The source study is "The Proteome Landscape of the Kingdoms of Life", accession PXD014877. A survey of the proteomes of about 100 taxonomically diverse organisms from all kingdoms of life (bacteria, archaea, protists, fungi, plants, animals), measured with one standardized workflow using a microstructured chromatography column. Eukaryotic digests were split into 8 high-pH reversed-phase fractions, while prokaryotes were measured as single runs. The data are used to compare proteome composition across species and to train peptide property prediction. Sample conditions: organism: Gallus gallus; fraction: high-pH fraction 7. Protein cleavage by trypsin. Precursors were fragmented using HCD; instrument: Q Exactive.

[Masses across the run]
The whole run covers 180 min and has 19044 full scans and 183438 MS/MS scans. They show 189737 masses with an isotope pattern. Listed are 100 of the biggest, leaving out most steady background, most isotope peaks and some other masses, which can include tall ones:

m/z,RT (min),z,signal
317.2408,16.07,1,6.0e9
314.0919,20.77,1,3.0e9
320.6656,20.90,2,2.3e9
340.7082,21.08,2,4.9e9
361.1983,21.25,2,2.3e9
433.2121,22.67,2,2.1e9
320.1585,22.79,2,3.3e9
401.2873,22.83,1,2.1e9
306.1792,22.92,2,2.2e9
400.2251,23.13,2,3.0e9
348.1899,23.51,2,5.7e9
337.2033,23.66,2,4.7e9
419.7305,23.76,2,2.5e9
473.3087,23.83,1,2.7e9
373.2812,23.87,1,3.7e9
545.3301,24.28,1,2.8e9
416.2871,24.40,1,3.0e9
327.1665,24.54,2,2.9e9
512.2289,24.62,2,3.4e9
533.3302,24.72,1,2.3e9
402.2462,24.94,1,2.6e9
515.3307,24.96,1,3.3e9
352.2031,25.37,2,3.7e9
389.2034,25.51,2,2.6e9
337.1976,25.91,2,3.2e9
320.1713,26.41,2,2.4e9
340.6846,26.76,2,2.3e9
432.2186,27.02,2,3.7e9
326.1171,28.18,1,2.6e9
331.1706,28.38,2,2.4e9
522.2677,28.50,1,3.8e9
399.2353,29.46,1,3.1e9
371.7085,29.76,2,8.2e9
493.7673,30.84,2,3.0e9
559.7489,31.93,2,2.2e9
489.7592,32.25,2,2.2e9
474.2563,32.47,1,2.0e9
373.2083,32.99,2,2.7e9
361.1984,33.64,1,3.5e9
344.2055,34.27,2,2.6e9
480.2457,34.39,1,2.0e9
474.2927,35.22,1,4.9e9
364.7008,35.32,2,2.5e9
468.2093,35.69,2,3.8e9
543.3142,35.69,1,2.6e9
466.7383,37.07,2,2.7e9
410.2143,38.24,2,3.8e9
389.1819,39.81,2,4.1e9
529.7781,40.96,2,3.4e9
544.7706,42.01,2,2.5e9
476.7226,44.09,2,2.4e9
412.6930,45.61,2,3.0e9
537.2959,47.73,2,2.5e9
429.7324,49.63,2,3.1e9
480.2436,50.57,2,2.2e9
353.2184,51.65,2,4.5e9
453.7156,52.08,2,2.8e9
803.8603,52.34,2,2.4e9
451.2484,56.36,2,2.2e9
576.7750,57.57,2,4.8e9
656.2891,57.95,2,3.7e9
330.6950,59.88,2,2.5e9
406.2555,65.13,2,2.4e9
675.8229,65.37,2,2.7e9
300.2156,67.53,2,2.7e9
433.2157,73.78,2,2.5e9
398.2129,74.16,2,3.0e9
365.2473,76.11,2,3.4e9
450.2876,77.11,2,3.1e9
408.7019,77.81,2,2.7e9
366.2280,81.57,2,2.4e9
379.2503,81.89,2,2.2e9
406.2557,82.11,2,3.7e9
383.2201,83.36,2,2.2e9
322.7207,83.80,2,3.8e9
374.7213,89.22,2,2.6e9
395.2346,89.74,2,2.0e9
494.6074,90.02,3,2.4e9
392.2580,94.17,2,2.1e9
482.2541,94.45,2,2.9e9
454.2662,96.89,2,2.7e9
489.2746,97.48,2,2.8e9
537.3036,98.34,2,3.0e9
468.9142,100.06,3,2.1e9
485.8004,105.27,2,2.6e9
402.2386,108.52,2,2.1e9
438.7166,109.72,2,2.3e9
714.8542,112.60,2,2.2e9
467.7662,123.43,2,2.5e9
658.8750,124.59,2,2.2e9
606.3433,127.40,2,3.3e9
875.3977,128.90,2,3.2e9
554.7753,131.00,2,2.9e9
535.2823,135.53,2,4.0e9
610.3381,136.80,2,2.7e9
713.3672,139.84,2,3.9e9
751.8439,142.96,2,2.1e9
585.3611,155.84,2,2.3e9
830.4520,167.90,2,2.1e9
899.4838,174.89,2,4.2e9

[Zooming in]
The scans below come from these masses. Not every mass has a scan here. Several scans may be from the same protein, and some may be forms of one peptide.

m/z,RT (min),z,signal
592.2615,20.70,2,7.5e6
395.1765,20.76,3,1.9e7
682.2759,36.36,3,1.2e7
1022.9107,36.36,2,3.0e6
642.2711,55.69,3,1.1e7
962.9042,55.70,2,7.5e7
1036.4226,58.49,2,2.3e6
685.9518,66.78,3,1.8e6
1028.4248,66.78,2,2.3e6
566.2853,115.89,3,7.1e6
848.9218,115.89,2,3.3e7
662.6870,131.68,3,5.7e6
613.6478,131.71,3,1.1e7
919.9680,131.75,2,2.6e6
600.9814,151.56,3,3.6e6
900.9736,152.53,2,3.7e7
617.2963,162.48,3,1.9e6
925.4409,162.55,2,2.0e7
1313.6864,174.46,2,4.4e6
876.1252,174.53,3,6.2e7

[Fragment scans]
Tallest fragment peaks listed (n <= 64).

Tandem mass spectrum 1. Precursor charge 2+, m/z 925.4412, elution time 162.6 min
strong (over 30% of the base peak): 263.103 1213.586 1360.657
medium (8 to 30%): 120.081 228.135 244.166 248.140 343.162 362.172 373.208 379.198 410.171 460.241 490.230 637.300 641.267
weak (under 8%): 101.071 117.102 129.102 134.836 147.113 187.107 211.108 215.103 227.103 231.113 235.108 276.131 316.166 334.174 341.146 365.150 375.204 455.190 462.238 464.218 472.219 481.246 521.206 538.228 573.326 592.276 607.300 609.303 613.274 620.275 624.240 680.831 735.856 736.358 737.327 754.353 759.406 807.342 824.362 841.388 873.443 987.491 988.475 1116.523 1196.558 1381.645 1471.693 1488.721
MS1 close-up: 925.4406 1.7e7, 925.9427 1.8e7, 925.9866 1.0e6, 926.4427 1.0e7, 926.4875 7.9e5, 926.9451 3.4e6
Annotation: y1 at 147.113; y3 at 373.208; y4 at 460.241; y5 at 573.326; y6 at 759.406; y7 at 873.443; y8 at 987.491; y10 at 1213.586; y10 2+ at 607.300; y11 at 1360.657; y11 2+ at 680.831; y12 at 1488.721; b2 at 263.103; b3 at 362.172; b4 at 490.230; b5 at 637.300; y1-H2O at 129.102; y10-NH3 at 1196.558; y12-NH3 at 1471.693; y12-H2O 2+ at 735.856; b4-H2O at 472.219; b5-NH3 at 620.275; a2 at 235.108; a3 at 334.174; a4 at 462.238; a5 at 609.303; DV-CO internal at 187.107; DV internal at 215.103; PE internal at 227.103; VQ internal at 228.135; PEN internal at 341.146; DVQ internal at 343.162; VQF internal at 375.204; PENN internal at 455.190; PENNW internal at 641.267; PENNWI internal at 754.353; imm. Q at 101.071; imm. F at 120.081; y12-H2O 2+ isotope at 736.358
Rank 1: FDVQFPENNWISPEK [firm, 99%]

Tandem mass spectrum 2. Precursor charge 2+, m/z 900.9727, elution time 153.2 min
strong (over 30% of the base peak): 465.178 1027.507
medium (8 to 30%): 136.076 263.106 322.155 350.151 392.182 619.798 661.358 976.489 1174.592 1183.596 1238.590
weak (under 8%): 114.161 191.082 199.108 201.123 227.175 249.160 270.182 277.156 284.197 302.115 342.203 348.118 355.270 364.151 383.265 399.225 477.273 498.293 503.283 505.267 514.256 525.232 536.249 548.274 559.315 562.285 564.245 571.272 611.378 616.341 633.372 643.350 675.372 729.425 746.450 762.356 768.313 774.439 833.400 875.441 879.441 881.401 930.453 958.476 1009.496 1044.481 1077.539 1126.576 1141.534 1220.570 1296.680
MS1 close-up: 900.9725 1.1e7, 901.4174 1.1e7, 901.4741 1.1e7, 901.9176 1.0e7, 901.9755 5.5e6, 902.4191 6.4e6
Annotation: y4 at 503.283; y8 at 833.400; y9 at 930.453; y10 at 1027.507; y10 2+ at 514.256; y11 at 1126.576; y12 at 1183.596; y13 at 1296.680; b2 at 277.156; b3 at 392.182; b4 at 505.267; b6 at 675.372; b7 at 774.439; y10-H2O at 1009.496; a2 at 249.160; a4 at 477.273; a7 at 746.450; IL internal at 227.175; LGV internal at 270.182; ILG internal at 284.197; DIL internal at 342.203; ILGV internal at 383.265; DILG internal at 399.225; PPGASD internal at 525.232; imm. Y at 136.076
Rank 1: LYDILGVPPGASDNELK [firm, 99%]

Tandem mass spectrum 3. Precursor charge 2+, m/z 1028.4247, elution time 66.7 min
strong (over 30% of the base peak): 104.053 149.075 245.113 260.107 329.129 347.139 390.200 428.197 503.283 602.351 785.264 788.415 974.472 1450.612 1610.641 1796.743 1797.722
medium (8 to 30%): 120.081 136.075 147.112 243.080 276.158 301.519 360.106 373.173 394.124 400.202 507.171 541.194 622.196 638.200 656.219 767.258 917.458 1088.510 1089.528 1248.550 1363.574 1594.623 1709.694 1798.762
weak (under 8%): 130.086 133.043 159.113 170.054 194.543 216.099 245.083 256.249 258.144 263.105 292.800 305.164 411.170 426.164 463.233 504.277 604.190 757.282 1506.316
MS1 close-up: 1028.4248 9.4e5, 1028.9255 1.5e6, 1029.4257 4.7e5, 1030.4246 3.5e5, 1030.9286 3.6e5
Annotation: y1 at 147.112; y2 at 276.158; y3 at 390.200; y4 at 503.283; y5 at 602.351; y7 at 788.415; y8 at 917.458; y9 at 974.472; y10 at 1088.510; y11 at 1248.550; y12 at 1363.574; y13 at 1450.612; y14 at 1610.641; y15 at 1709.694; y16 at 1796.743; b2 at 260.107; b3 at 347.139; y1-NH3 at 130.086; y2-H2O at 258.144; y3-NH3 at 373.173; b2-NH3 at 243.080; b3-H2O at 329.129; b4-H2O at 428.197; QS internal at 216.099; imm. M at 104.053; imm. C(cam) at 133.043
Rank 1: MQSVC[Carbamidomethyl]SDC[Carbamidomethyl]NGEGEVINEK [firm, 99%]

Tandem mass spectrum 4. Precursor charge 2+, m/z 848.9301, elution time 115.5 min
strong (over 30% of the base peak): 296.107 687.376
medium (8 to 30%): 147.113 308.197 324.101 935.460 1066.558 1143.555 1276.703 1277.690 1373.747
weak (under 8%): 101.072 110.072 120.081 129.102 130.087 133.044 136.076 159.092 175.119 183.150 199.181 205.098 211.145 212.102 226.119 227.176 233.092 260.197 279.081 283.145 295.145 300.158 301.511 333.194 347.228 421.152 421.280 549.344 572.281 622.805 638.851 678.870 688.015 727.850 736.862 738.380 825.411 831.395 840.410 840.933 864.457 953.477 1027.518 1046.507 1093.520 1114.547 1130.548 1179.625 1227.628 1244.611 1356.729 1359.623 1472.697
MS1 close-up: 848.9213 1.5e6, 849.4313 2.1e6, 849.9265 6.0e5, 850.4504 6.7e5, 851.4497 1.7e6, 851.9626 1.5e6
Annotation: y1 at 147.113; y2 at 260.197; y3 at 347.228; y7 at 738.380; y8 at 825.411; y9 at 953.477; y10 at 1066.558; y11 at 1179.625; y12 at 1276.703; y12 2+ at 638.851; y13 at 1373.747; y13 2+ at 687.376; b2 at 324.101; b3 at 421.152; y1-H2O at 129.102; y1-NH3 at 130.087; y9-H2O at 935.460; y13-NH3 at 1356.729; y13-NH3 2+ at 678.870; a1 at 133.044; a2 at 296.107; parent-NH3 2+ at 840.410; PI-CO internal at 183.150; II-CO internal at 199.181; PI internal at 211.145; II internal at 227.176; PPI internal at 308.197; PPII internal at 421.280; PPIIQ internal at 549.344; imm. Q at 101.072; imm. Y at 136.076
Rank 1: C[Carbamidomethyl]YPPIIQSGGNYSLK [good, 90%]

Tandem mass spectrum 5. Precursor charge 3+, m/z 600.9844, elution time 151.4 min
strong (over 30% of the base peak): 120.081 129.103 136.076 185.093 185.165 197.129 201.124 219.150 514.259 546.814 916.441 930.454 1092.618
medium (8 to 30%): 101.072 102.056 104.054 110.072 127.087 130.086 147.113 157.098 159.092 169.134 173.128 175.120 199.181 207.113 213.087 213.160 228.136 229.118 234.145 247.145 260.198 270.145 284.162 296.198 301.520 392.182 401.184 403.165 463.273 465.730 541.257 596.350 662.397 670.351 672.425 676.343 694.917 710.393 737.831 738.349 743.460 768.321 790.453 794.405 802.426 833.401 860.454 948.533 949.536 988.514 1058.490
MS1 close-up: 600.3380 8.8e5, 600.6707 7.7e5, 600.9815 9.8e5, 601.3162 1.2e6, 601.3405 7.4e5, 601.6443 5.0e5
The same neutral mass as scan 2, in a different charge state, but 2 min earlier. Shared peaks include scan 2's b3, y8, y9 and y10 2+.
Annotation: y1 at 147.113; y2 at 260.198; y8 at 833.401; y9 at 930.454; y9 2+ at 465.730; y10 2+ at 514.259; b3 at 392.182; y1-H2O at 129.103; y1-NH3 at 130.086; imm. E at 102.056; imm. Y at 136.076
Rank 1: LYDILGVPPGASDNELK [good, 90%]

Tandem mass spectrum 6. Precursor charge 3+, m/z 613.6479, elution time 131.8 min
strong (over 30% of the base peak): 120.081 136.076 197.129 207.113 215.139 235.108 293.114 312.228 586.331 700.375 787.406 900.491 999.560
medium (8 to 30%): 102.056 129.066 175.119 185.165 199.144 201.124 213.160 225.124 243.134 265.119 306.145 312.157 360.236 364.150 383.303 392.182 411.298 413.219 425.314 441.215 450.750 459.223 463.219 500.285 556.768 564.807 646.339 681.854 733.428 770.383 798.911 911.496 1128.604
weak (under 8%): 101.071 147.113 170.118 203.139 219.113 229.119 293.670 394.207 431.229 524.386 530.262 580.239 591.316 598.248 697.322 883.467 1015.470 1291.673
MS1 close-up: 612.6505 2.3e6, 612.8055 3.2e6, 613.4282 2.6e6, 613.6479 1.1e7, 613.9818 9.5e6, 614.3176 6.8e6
Annotation: y1 at 175.119; y2 at 360.236; y4 at 586.331; y4 2+ at 293.670; y5 at 700.375; y6 at 787.406; y6 2+ at 394.207; y7 at 900.491; y7 2+ at 450.750; y8 at 999.560; y8 2+ at 500.285; y9 at 1128.604; y9 2+ at 564.807; y10 at 1291.673; y10 2+ at 646.339; y11 2+ at 681.854; y13 2+ at 798.911; b2 at 243.134; y6-NH3 at 770.383; y7-NH3 at 883.467; b2-H2O at 225.124; b3-H2O at 312.157; b4-H2O at 459.223; b5-H2O at 530.262; a1 at 102.056; a2 at 215.139; VL-CO internal at 185.165; IS internal at 201.124; SF-CO internal at 207.113; VL internal at 213.160; FA internal at 219.113; EV internal at 229.119; SF internal at 235.108; YE-CO internal at 265.119; YE internal at 293.114; SFA internal at 306.145; AYE internal at 364.150; YEV internal at 392.182; AYEV internal at 463.219; imm. F at 120.081; imm. Y at 136.076
Rank 1: EISFAYEVLSNPEK[Carbamidomethyl]R [good, 90%]

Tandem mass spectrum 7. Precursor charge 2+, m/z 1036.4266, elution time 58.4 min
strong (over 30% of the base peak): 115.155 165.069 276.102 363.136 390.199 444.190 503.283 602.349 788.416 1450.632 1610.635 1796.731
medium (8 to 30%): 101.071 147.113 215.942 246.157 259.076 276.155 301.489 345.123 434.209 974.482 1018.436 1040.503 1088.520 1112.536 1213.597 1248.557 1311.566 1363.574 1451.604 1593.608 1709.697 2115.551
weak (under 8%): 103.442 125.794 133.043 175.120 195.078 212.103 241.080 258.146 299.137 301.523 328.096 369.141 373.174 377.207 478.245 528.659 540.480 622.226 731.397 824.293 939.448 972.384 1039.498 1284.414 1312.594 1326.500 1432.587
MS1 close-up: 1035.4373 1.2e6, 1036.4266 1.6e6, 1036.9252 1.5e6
Relative to scan 3, the neutral mass is about 16.00 Da heavier. Recurring here: that scan's y9, y10, y11, y12, y13, y14, y15 and y16. Moved by the same mass: that scan's b3 to 363.136.
Annotation: y1 at 147.113; y2 at 276.155; y3 at 390.199; y4 at 503.283; y5 at 602.349; y6 at 731.397; y7 at 788.416; y9 at 974.482; y10 at 1088.520; y11 at 1248.557; y12 at 1363.574; y13 at 1450.632; y14 at 1610.635; y15 at 1709.697; y16 at 1796.731; b2 at 276.102; b3 at 363.136; b5 at 622.226; b7 at 824.293; b11 at 1284.414; y2-H2O at 258.146; y3-NH3 at 373.174; y13-H2O at 1432.587; y14-NH3 at 1593.608; b2-CH4SO at 212.103; b2-NH3 at 259.076; b3-CH4SO at 299.137; b3-H2O at 345.123; b4-H2O at 444.190; imm. Q at 101.071; imm. C(cam) at 133.043
Rank 1: M[Oxidation]QSVC[Carbamidomethyl]SDC[Carbamidomethyl]NGEGEVINEK [firm, 99%]

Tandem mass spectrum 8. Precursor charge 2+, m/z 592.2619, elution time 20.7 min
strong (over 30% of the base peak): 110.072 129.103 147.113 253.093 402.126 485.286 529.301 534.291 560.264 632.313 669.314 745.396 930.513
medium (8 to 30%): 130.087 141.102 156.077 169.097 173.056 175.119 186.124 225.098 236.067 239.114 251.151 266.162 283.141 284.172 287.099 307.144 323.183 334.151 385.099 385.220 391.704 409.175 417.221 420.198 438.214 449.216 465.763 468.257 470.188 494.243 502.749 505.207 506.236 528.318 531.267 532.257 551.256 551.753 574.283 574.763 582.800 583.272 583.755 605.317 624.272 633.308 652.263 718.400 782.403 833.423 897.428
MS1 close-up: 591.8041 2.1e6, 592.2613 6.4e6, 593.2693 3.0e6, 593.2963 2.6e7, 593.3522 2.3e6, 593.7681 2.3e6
Annotation: y1 at 147.113; y2 at 284.172; y3 at 385.220; y4 at 532.257; y5 at 669.314; y6 at 782.403; y6 2+ at 391.704; y7 at 897.428; y7 2+ at 449.216; y8 2+ at 506.236; b2 at 173.056; b3 at 287.099; b4 at 402.126; b6 at 652.263; y1-H2O at 129.103; y1-NH3 at 130.087; y2-H2O at 266.162; y4-CH4SO at 468.257; y5-CH4SO at 605.317; y6-CH4SO at 718.400; y7-CH4SO at 833.423; y7-CH4SO 2+ at 417.221; b4-NH3 at 385.099; a6 at 624.272; parent-CH4SO 2+ at 560.264; parent-NH3 2+ at 583.755; imm. H at 110.072
Rank 1: DGNDLHM[Oxidation]THK [firm, 99%]

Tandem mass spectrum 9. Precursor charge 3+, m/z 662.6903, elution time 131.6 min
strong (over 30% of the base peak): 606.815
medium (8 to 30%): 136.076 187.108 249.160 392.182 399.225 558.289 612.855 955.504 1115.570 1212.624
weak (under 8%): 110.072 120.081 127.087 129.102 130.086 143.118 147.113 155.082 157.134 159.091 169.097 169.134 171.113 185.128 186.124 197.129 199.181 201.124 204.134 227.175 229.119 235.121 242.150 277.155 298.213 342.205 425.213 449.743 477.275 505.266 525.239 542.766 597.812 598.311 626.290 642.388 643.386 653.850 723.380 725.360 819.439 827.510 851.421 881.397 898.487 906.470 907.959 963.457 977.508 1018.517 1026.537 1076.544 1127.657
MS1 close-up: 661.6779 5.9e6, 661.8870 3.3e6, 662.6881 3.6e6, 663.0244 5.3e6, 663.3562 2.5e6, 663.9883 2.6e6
Annotation: y1 at 147.113; y9 at 1018.517; y10 at 1115.570; y10 2+ at 558.289; y11 at 1212.624; y11 2+ at 606.815; b2 at 277.155; b3 at 392.182; b4 at 505.266; y1-H2O at 129.102; y1-NH3 at 130.086; y11-H2O 2+ at 597.812; a2 at 249.160; a4 at 477.275; PG-CO internal at 127.087; LG-CO internal at 143.118; PG internal at 155.082; VP-CO internal at 169.134; LG internal at 171.113; VP internal at 197.129; IL-CO internal at 199.181; DI-CO internal at 201.124; IL internal at 227.175; DI internal at 229.119; DIL internal at 342.205; DILG internal at 399.225; imm. Y at 136.076; y11-H2O 2+ isotope at 598.311
Rank 1: LYDILGVPPGASDNELK[Carbamidomethyl]K [speculative, 30%]

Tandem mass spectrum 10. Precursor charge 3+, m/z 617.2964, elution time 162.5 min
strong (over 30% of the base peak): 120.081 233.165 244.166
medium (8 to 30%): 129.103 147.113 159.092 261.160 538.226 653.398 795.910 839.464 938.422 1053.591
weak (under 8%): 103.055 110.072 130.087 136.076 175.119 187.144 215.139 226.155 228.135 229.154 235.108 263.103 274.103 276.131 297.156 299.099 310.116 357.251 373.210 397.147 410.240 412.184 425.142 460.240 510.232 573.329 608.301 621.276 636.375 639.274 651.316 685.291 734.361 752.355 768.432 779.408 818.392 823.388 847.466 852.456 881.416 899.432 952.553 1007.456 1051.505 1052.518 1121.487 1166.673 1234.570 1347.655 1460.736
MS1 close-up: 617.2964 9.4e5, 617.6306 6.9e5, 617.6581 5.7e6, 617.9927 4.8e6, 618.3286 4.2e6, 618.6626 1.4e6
Same neutral mass as scan 1, in a different charge state and at about the same time. The peaks in common include that scan's b2, y1, y3, y4 and y5.
Annotation: y1 at 147.113; y3 at 373.210; y4 at 460.240; y5 at 573.329; b2 at 263.103; b6 at 734.361; y1-H2O at 129.103; y1-NH3 at 130.087; a2 at 235.108; imm. F at 120.081; imm. W at 159.092
Rank 1: FDVQFPENNWISPEK [fair, 65%]; else FDVQFPENNWISEPK [speculative, 25%]
Two adjacent residues could be the other way round.

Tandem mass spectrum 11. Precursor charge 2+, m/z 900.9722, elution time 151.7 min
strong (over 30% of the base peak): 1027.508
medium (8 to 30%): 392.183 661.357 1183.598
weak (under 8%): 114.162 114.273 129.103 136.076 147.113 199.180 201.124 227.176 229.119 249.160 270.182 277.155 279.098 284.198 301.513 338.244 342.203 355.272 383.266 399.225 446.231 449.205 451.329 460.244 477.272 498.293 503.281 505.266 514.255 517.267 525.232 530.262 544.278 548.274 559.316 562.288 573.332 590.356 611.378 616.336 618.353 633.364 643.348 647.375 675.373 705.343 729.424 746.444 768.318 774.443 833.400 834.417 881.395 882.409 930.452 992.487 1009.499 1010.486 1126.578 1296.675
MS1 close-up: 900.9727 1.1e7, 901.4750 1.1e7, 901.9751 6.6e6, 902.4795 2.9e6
Same precursor as scan 2, but 2 min earlier. Recurring here: that scan's y4, y8, y9, y10, y10 2+, y11, y12 and y13.
Annotation: y1 at 147.113; y4 at 503.281; y6 at 705.343; y8 at 833.400; y9 at 930.452; y10 at 1027.508; y10 2+ at 514.255; y11 at 1126.578; y12 at 1183.598; y13 at 1296.675; b2 at 277.155; b3 at 392.183; b4 at 505.266; b5 at 618.353; b6 at 675.373; b7 at 774.443; y1-H2O at 129.103; y10-H2O at 1009.499; y10-NH3 at 1010.486; a2 at 249.160; a4 at 477.272; a5 at 590.356; a6 at 647.375; a7 at 746.444; IL-CO internal at 199.180; DI-CO internal at 201.124; IL internal at 227.176; DI internal at 229.119; LGV internal at 270.182; YD internal at 279.098; ILG internal at 284.198; DIL internal at 342.203; ILGV internal at 383.266; DILG internal at 399.225; PPGASD internal at 525.232; imm. Y at 136.076
Rank 1: LYDILGVPPGASDNELK [firm, 99%]

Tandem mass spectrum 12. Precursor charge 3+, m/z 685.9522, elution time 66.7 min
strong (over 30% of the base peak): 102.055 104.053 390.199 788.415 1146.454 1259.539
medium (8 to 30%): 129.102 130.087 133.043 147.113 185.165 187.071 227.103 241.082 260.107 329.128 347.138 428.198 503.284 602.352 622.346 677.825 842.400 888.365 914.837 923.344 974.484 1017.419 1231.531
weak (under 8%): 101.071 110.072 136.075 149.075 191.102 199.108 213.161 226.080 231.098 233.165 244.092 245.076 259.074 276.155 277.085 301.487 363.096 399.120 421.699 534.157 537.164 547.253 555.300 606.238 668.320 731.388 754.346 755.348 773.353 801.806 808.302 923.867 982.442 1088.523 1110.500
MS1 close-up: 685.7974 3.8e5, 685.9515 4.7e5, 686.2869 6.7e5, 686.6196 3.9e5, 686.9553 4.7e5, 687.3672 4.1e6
Same neutral mass as scan 3, in a different charge state and at about the same time. Recurring here: that scan's y1, y2, y3, y4, y5, y7, y9 and y10.
Annotation: y1 at 147.113; y2 at 276.155; y3 at 390.199; y4 at 503.284; y5 at 602.352; y6 at 731.388; y7 at 788.415; y9 at 974.484; y10 at 1088.523; b2 at 260.107; b3 at 347.138; b5 at 606.238; b7 at 808.302; y1-H2O at 129.102; y1-NH3 at 130.087; y11-NH3 at 1231.531; b3-H2O at 329.128; b4-H2O at 428.198; GEG internal at 244.092; C[Carbamidomethyl]SD internal at 363.096; imm. Q at 101.071; imm. E at 102.055; imm. M at 104.053; imm. C(cam) at 133.043
Rank 1: MQSVC[Carbamidomethyl]SDC[Carbamidomethyl]NGEGEVINEK [firm, 99%]

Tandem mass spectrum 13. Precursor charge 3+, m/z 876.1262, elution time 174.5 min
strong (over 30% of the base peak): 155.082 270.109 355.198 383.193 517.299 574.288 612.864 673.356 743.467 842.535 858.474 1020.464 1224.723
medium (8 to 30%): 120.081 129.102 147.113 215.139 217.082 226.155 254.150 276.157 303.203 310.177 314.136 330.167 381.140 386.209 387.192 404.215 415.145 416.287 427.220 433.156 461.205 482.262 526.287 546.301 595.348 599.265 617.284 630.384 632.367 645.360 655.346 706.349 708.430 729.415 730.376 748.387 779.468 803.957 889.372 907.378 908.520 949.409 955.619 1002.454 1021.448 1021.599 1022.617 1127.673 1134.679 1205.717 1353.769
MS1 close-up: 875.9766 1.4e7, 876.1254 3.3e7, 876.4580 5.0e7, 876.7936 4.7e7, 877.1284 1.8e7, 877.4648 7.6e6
Annotation: y1 at 147.113; y2 at 276.157; y3 at 404.215; y4 at 517.299; y5 at 630.384; y6 at 743.467; y7 at 842.535; y8 at 955.619; y10 at 1127.673; y11 at 1224.723; y11 2+ at 612.864; y12 at 1353.769; y15 2+ at 803.957; b2 at 215.139; b7 at 706.349; b10 at 1020.464; y1-H2O at 129.102; y3-NH3 at 387.192; b10-H2O at 1002.454; PGV internal at 254.150; PGD internal at 270.109; PGVE internal at 383.193; PGDIV internal at 482.262; PGDIVL internal at 595.348; imm. F at 120.081
Rank 1: ITFSGEADQAPGVEPGDIVLLLQEK [firm, 99%]
Probably mixed in: TDSEIALLEGLTVVYK (2+, m/z 875.98): b2 at 217.082; y2 at 310.177; b4 at 433.156; y7 at 779.468; y9 at 1021.599; y10 at 1134.679; y11 at 1205.717

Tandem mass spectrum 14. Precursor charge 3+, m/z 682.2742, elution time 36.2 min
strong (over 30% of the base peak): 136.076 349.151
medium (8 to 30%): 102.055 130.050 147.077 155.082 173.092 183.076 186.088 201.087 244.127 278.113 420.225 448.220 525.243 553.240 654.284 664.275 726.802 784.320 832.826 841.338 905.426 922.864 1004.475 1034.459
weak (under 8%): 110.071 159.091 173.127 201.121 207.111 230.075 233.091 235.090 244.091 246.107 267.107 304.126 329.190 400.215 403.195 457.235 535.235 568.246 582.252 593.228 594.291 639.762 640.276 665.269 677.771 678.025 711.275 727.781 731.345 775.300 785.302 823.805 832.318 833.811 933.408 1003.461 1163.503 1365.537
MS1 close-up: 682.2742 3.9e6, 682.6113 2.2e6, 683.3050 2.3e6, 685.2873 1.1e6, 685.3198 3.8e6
Annotation: y1 at 147.077; y4 at 400.215; y5 at 457.235; y6 at 594.291; y7 at 731.345; y9 at 905.426; y10 at 1034.459; y11 at 1163.503; y11 2+ at 582.252; y12 2+ at 639.762; y14 2+ at 726.802; y15 2+ at 784.320; y16 2+ at 841.338; y17 2+ at 922.864; b2 at 201.087; b5 at 593.228; y1-NH3 at 130.050; y15-H2O 2+ at 775.300; y16-H2O 2+ at 832.318; y16-NH3 2+ at 832.826; b2-H2O at 183.076; a1 at 102.055; a2 at 173.092; GP internal at 155.082; ND internal at 230.075; YN internal at 278.113; AYN internal at 349.151; imm. H at 110.071; imm. Y at 136.076
Rank 1: EAYNDSSDEESSHHGPGVQ [firm, 99%]

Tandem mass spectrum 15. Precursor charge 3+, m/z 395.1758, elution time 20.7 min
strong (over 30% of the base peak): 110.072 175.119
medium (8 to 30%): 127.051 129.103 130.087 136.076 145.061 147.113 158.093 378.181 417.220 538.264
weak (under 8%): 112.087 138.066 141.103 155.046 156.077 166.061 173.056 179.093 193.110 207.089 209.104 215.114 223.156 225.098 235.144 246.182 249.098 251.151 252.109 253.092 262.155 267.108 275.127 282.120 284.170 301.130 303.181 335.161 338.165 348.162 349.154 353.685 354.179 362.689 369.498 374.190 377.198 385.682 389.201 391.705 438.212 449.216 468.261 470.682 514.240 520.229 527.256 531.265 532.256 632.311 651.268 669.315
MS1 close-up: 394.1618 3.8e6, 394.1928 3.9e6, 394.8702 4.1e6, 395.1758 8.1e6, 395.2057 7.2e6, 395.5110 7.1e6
Same neutral mass as scan 8, at another charge and at about the same time. Recurring here: that scan's b2, y1, y2, y4, y5, y6 2+ and y7 2+.
Annotation: y1 at 147.113; y2 at 284.170; y4 at 532.256; y5 at 669.315; y5 2+ at 335.161; y6 2+ at 391.705; y7 2+ at 449.216; b2 at 173.056; y1-H2O at 129.103; y1-NH3 at 130.087; y4-H2O at 514.240; y7-CH4SO 2+ at 417.220; b2-H2O at 155.046; a2 at 145.061; imm. H at 110.072
Rank 1: DGNDLHM[Oxidation]THK [firm, 99%]

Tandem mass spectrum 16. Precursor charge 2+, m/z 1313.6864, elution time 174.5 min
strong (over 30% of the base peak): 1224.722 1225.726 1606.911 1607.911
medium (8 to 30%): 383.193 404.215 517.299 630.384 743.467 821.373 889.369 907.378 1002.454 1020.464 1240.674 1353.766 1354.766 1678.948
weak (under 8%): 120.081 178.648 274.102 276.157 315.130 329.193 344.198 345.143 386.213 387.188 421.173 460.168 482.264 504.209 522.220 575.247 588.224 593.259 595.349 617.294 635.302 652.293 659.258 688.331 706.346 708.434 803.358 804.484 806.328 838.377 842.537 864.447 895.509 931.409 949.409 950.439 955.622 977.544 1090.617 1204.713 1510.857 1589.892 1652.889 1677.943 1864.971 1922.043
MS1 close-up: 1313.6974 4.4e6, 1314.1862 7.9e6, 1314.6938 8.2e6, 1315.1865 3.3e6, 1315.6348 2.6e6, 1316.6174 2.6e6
The same neutral mass as scan 13, at another charge and at about the same time. Shared peaks include that scan's y3, y4, y5, y6, y7, y8, y11 and y12.
Annotation: y2 at 276.157; y3 at 404.215; y4 at 517.299; y5 at 630.384; y6 at 743.467; y7 at 842.537; y8 at 955.622; y11 at 1224.722; y12 at 1353.766; y15 at 1606.911; y16 at 1677.943; b6 at 635.302; b7 at 706.346; b8 at 821.373; b10 at 1020.464; y3-NH3 at 387.188; y15-NH3 at 1589.892; b3-H2O at 344.198; b6-H2O at 617.294; b7-H2O at 688.331; b8-H2O at 803.358; b10-H2O at 1002.454; SGE internal at 274.102; ADQ internal at 315.130; SGEA internal at 345.143; PGVE internal at 383.193; FSGE internal at 421.173; PGDIV internal at 482.264; PGDIVL internal at 595.349; imm. F at 120.081; y11 isotope at 1225.726; y12 isotope at 1354.766; y16 isotope at 1678.948
Rank 1: ITFSGEADQAPGVEPGDIVLLLQEK [firm, 99%]

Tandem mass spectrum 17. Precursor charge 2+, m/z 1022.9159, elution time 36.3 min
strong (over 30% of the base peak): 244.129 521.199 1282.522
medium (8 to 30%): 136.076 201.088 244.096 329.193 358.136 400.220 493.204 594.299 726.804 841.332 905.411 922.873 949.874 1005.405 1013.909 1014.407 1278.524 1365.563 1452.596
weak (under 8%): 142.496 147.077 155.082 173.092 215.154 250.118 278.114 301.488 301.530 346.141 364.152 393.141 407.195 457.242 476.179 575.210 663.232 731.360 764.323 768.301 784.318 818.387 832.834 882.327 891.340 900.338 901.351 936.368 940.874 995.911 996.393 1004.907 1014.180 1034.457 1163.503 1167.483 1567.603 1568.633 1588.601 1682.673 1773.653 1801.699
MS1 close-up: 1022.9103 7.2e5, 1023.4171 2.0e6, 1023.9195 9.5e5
The same neutral mass as scan 14, at another charge and at about the same time. The peaks in common include that scan's y7, y9, y10, y11, y14 2+, y15 2+, y16 2+ and y17 2+.
Annotation: y1 at 147.077; y4 at 400.220; y5 at 457.242; y6 at 594.299; y7 at 731.360; y8 at 818.387; y9 at 905.411; y10 at 1034.457; y11 at 1163.503; y12 at 1278.524; y13 at 1365.563; y14 at 1452.596; y14 2+ at 726.804; y15 at 1567.603; y15 2+ at 784.318; y16 2+ at 841.332; y17 2+ at 922.873; b2 at 201.088; b3 at 364.152; b8 at 882.327; b14 at 1588.601; b17 2+ at 900.338; b18 2+ at 949.874; y16-NH3 2+ at 832.834; b3-H2O at 346.141; b5-H2O at 575.210; b6-NH3 at 663.232; b17-H2O 2+ at 891.340; b18-H2O 2+ at 940.874; a2 at 173.092; parent-H2O 2+ at 1013.909; parent-NH3 2+ at 1014.407; GP internal at 155.082; YN-CO internal at 250.118; YN internal at 278.114; YND internal at 393.141; imm. Y at 136.076
Rank 1: EAYNDSSDEESSHHGPGVQ [good, 90%]

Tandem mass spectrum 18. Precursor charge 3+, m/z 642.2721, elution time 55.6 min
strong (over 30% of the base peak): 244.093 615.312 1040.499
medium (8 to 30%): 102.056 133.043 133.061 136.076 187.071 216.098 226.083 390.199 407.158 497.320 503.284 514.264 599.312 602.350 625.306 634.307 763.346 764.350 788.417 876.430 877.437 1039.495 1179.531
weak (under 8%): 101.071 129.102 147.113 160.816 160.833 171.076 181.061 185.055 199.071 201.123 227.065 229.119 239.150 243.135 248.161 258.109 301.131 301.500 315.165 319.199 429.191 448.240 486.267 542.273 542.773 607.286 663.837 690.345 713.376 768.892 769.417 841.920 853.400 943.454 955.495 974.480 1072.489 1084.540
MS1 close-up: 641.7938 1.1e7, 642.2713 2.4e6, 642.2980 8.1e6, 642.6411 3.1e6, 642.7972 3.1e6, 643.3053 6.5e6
Relative to scan 12, the neutral mass is about 131.04 Da lighter. The peaks in common include scan 12's y1, y3, y4, y5, y7 and y9. Shifted by that mass: that scan's b3 to 216.098 (b2 here).
Annotation: y1 at 147.113; y3 at 390.199; y4 at 503.284; y5 at 602.350; y7 at 788.417; y9 at 974.480; b2 at 216.098; b3 at 315.165; y1-H2O at 129.102; b2-NH3 at 199.071; a1 at 101.071; imm. E at 102.056; imm. C(cam) at 133.043
Rank 1: QSVC[Carbamidomethyl]SDC[Carbamidomethyl]NGEGEVINEK [good, 90%]

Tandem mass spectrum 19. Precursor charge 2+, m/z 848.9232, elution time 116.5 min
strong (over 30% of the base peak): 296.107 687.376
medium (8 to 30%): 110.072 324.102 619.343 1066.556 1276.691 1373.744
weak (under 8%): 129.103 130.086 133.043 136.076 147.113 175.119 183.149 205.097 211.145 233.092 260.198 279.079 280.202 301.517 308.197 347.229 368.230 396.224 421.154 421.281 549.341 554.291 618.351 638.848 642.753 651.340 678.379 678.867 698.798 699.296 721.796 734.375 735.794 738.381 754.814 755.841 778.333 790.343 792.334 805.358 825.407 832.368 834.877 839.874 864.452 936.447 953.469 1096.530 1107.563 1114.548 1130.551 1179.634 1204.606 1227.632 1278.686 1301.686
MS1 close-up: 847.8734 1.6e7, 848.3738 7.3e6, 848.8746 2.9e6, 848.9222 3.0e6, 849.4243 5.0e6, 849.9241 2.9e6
The same precursor as scan 4. The peaks in common include that scan's y8, y9, y10, y11, y12, y12 2+, y13 and y13 2+.
Annotation: y1 at 147.113; y2 at 260.198; y3 at 347.229; y7 at 738.381; y8 at 825.407; y9 at 953.469; y10 at 1066.556; y11 at 1179.634; y12 at 1276.691; y12 2+ at 638.848; y13 at 1373.744; y13 2+ at 687.376; b2 at 324.102; b3 at 421.154; y1-H2O at 129.103; y1-NH3 at 130.086; y9-NH3 at 936.447; y13-NH3 2+ at 678.867; a1 at 133.043; a2 at 296.107; PI-CO internal at 183.149; PI internal at 211.145; PPI internal at 308.197; PPII internal at 421.281; PPIIQ internal at 549.341; imm. Y at 136.076
Rank 1: C[Carbamidomethyl]YPPIIQSGGNYSLK [firm, 99%]

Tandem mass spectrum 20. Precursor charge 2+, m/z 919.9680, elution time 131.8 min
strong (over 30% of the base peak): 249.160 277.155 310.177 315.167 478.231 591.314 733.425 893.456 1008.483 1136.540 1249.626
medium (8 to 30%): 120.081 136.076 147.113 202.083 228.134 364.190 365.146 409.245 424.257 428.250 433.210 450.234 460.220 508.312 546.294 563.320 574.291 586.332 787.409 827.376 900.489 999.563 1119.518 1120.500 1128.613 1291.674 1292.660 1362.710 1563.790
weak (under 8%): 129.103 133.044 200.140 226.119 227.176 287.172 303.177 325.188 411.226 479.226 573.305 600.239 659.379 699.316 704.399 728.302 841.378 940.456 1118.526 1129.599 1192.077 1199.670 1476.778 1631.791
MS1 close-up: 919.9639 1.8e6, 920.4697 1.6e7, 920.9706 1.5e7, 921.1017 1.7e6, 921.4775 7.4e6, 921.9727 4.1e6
Annotation: y4 at 586.332; y6 at 787.409; y7 at 900.489; y8 at 999.563; y9 at 1128.613; y10 at 1291.674; y11 at 1362.710; imm. F at 120.081; imm. Y at 136.076
Rank 1: EISFAYEVLSNPEK[Carbamidomethyl]R [speculative, 35%]

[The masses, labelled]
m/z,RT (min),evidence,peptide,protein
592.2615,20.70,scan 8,DGNDLHM[Oxidation]THK,DNAJA2
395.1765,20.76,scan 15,DGNDLHM[Oxidation]THK,DNAJA2
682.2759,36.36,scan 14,EAYNDSSDEESSHHGPGVQ,DNAJA2
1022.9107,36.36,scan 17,EAYNDSSDEESSHHGPGVQ,DNAJA2
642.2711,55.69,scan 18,QSVC[Carbamidomethyl]SDC[Carbamidomethyl]NGEGEVINEK,DNAJA2
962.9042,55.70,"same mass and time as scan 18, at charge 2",QSVC[Carbamidomethyl]SDC[Carbamidomethyl]NGEGEVINEK,DNAJA2
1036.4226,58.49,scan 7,M[Oxidation]QSVC[Carbamidomethyl]SDC[Carbamidomethyl]NGEGEVINEK,DNAJA2
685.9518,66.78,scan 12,MQSVC[Carbamidomethyl]SDC[Carbamidomethyl]NGEGEVINEK,DNAJA2
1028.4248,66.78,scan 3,MQSVC[Carbamidomethyl]SDC[Carbamidomethyl]NGEGEVINEK,DNAJA2
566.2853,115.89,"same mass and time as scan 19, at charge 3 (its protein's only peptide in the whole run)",C[Carbamidomethyl]YPPIIQSGGNYSLK,supt16h (rests on one peptide)
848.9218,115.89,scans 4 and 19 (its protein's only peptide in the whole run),C[Carbamidomethyl]YPPIIQSGGNYSLK,supt16h (rests on one peptide)
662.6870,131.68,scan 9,LYDILGVPPGASDNELK[Carbamidomethyl]K (only a guess),"DNAJA2, if the peptide is right"
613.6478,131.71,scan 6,EISFAYEVLSNPEK[Carbamidomethyl]R,DNAJA2
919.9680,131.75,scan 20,EISFAYEVLSNPEK[Carbamidomethyl]R (only a guess),"DNAJA2, if the peptide is right"
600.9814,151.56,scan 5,LYDILGVPPGASDNELK,DNAJA2
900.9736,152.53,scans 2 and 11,LYDILGVPPGASDNELK,DNAJA2
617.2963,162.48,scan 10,FDVQFPENNWISPEK (uncertain),"DNAJA2, if the peptide is right"
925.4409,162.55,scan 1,FDVQFPENNWISPEK,DNAJA2
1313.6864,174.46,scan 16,ITFSGEADQAPGVEPGDIVLLLQEK,DNAJA2
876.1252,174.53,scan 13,ITFSGEADQAPGVEPGDIVLLLQEK,DNAJA2

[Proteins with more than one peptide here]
- Scans 1, 2, 3, 5, 6, 7, 8, 11, 12, 13, 14, 15, 16, 17 and 18: 8 peptides of DnaJ homolog subfamily A member 2 (DNAJA2, Q5ZIZ7). These scans cover residues 9-25, 49-63, 182-199, 231-255, 263-272, 333-347 and 389-407 of its 411 residues. Scans 9, 10 and 20 may belong here too.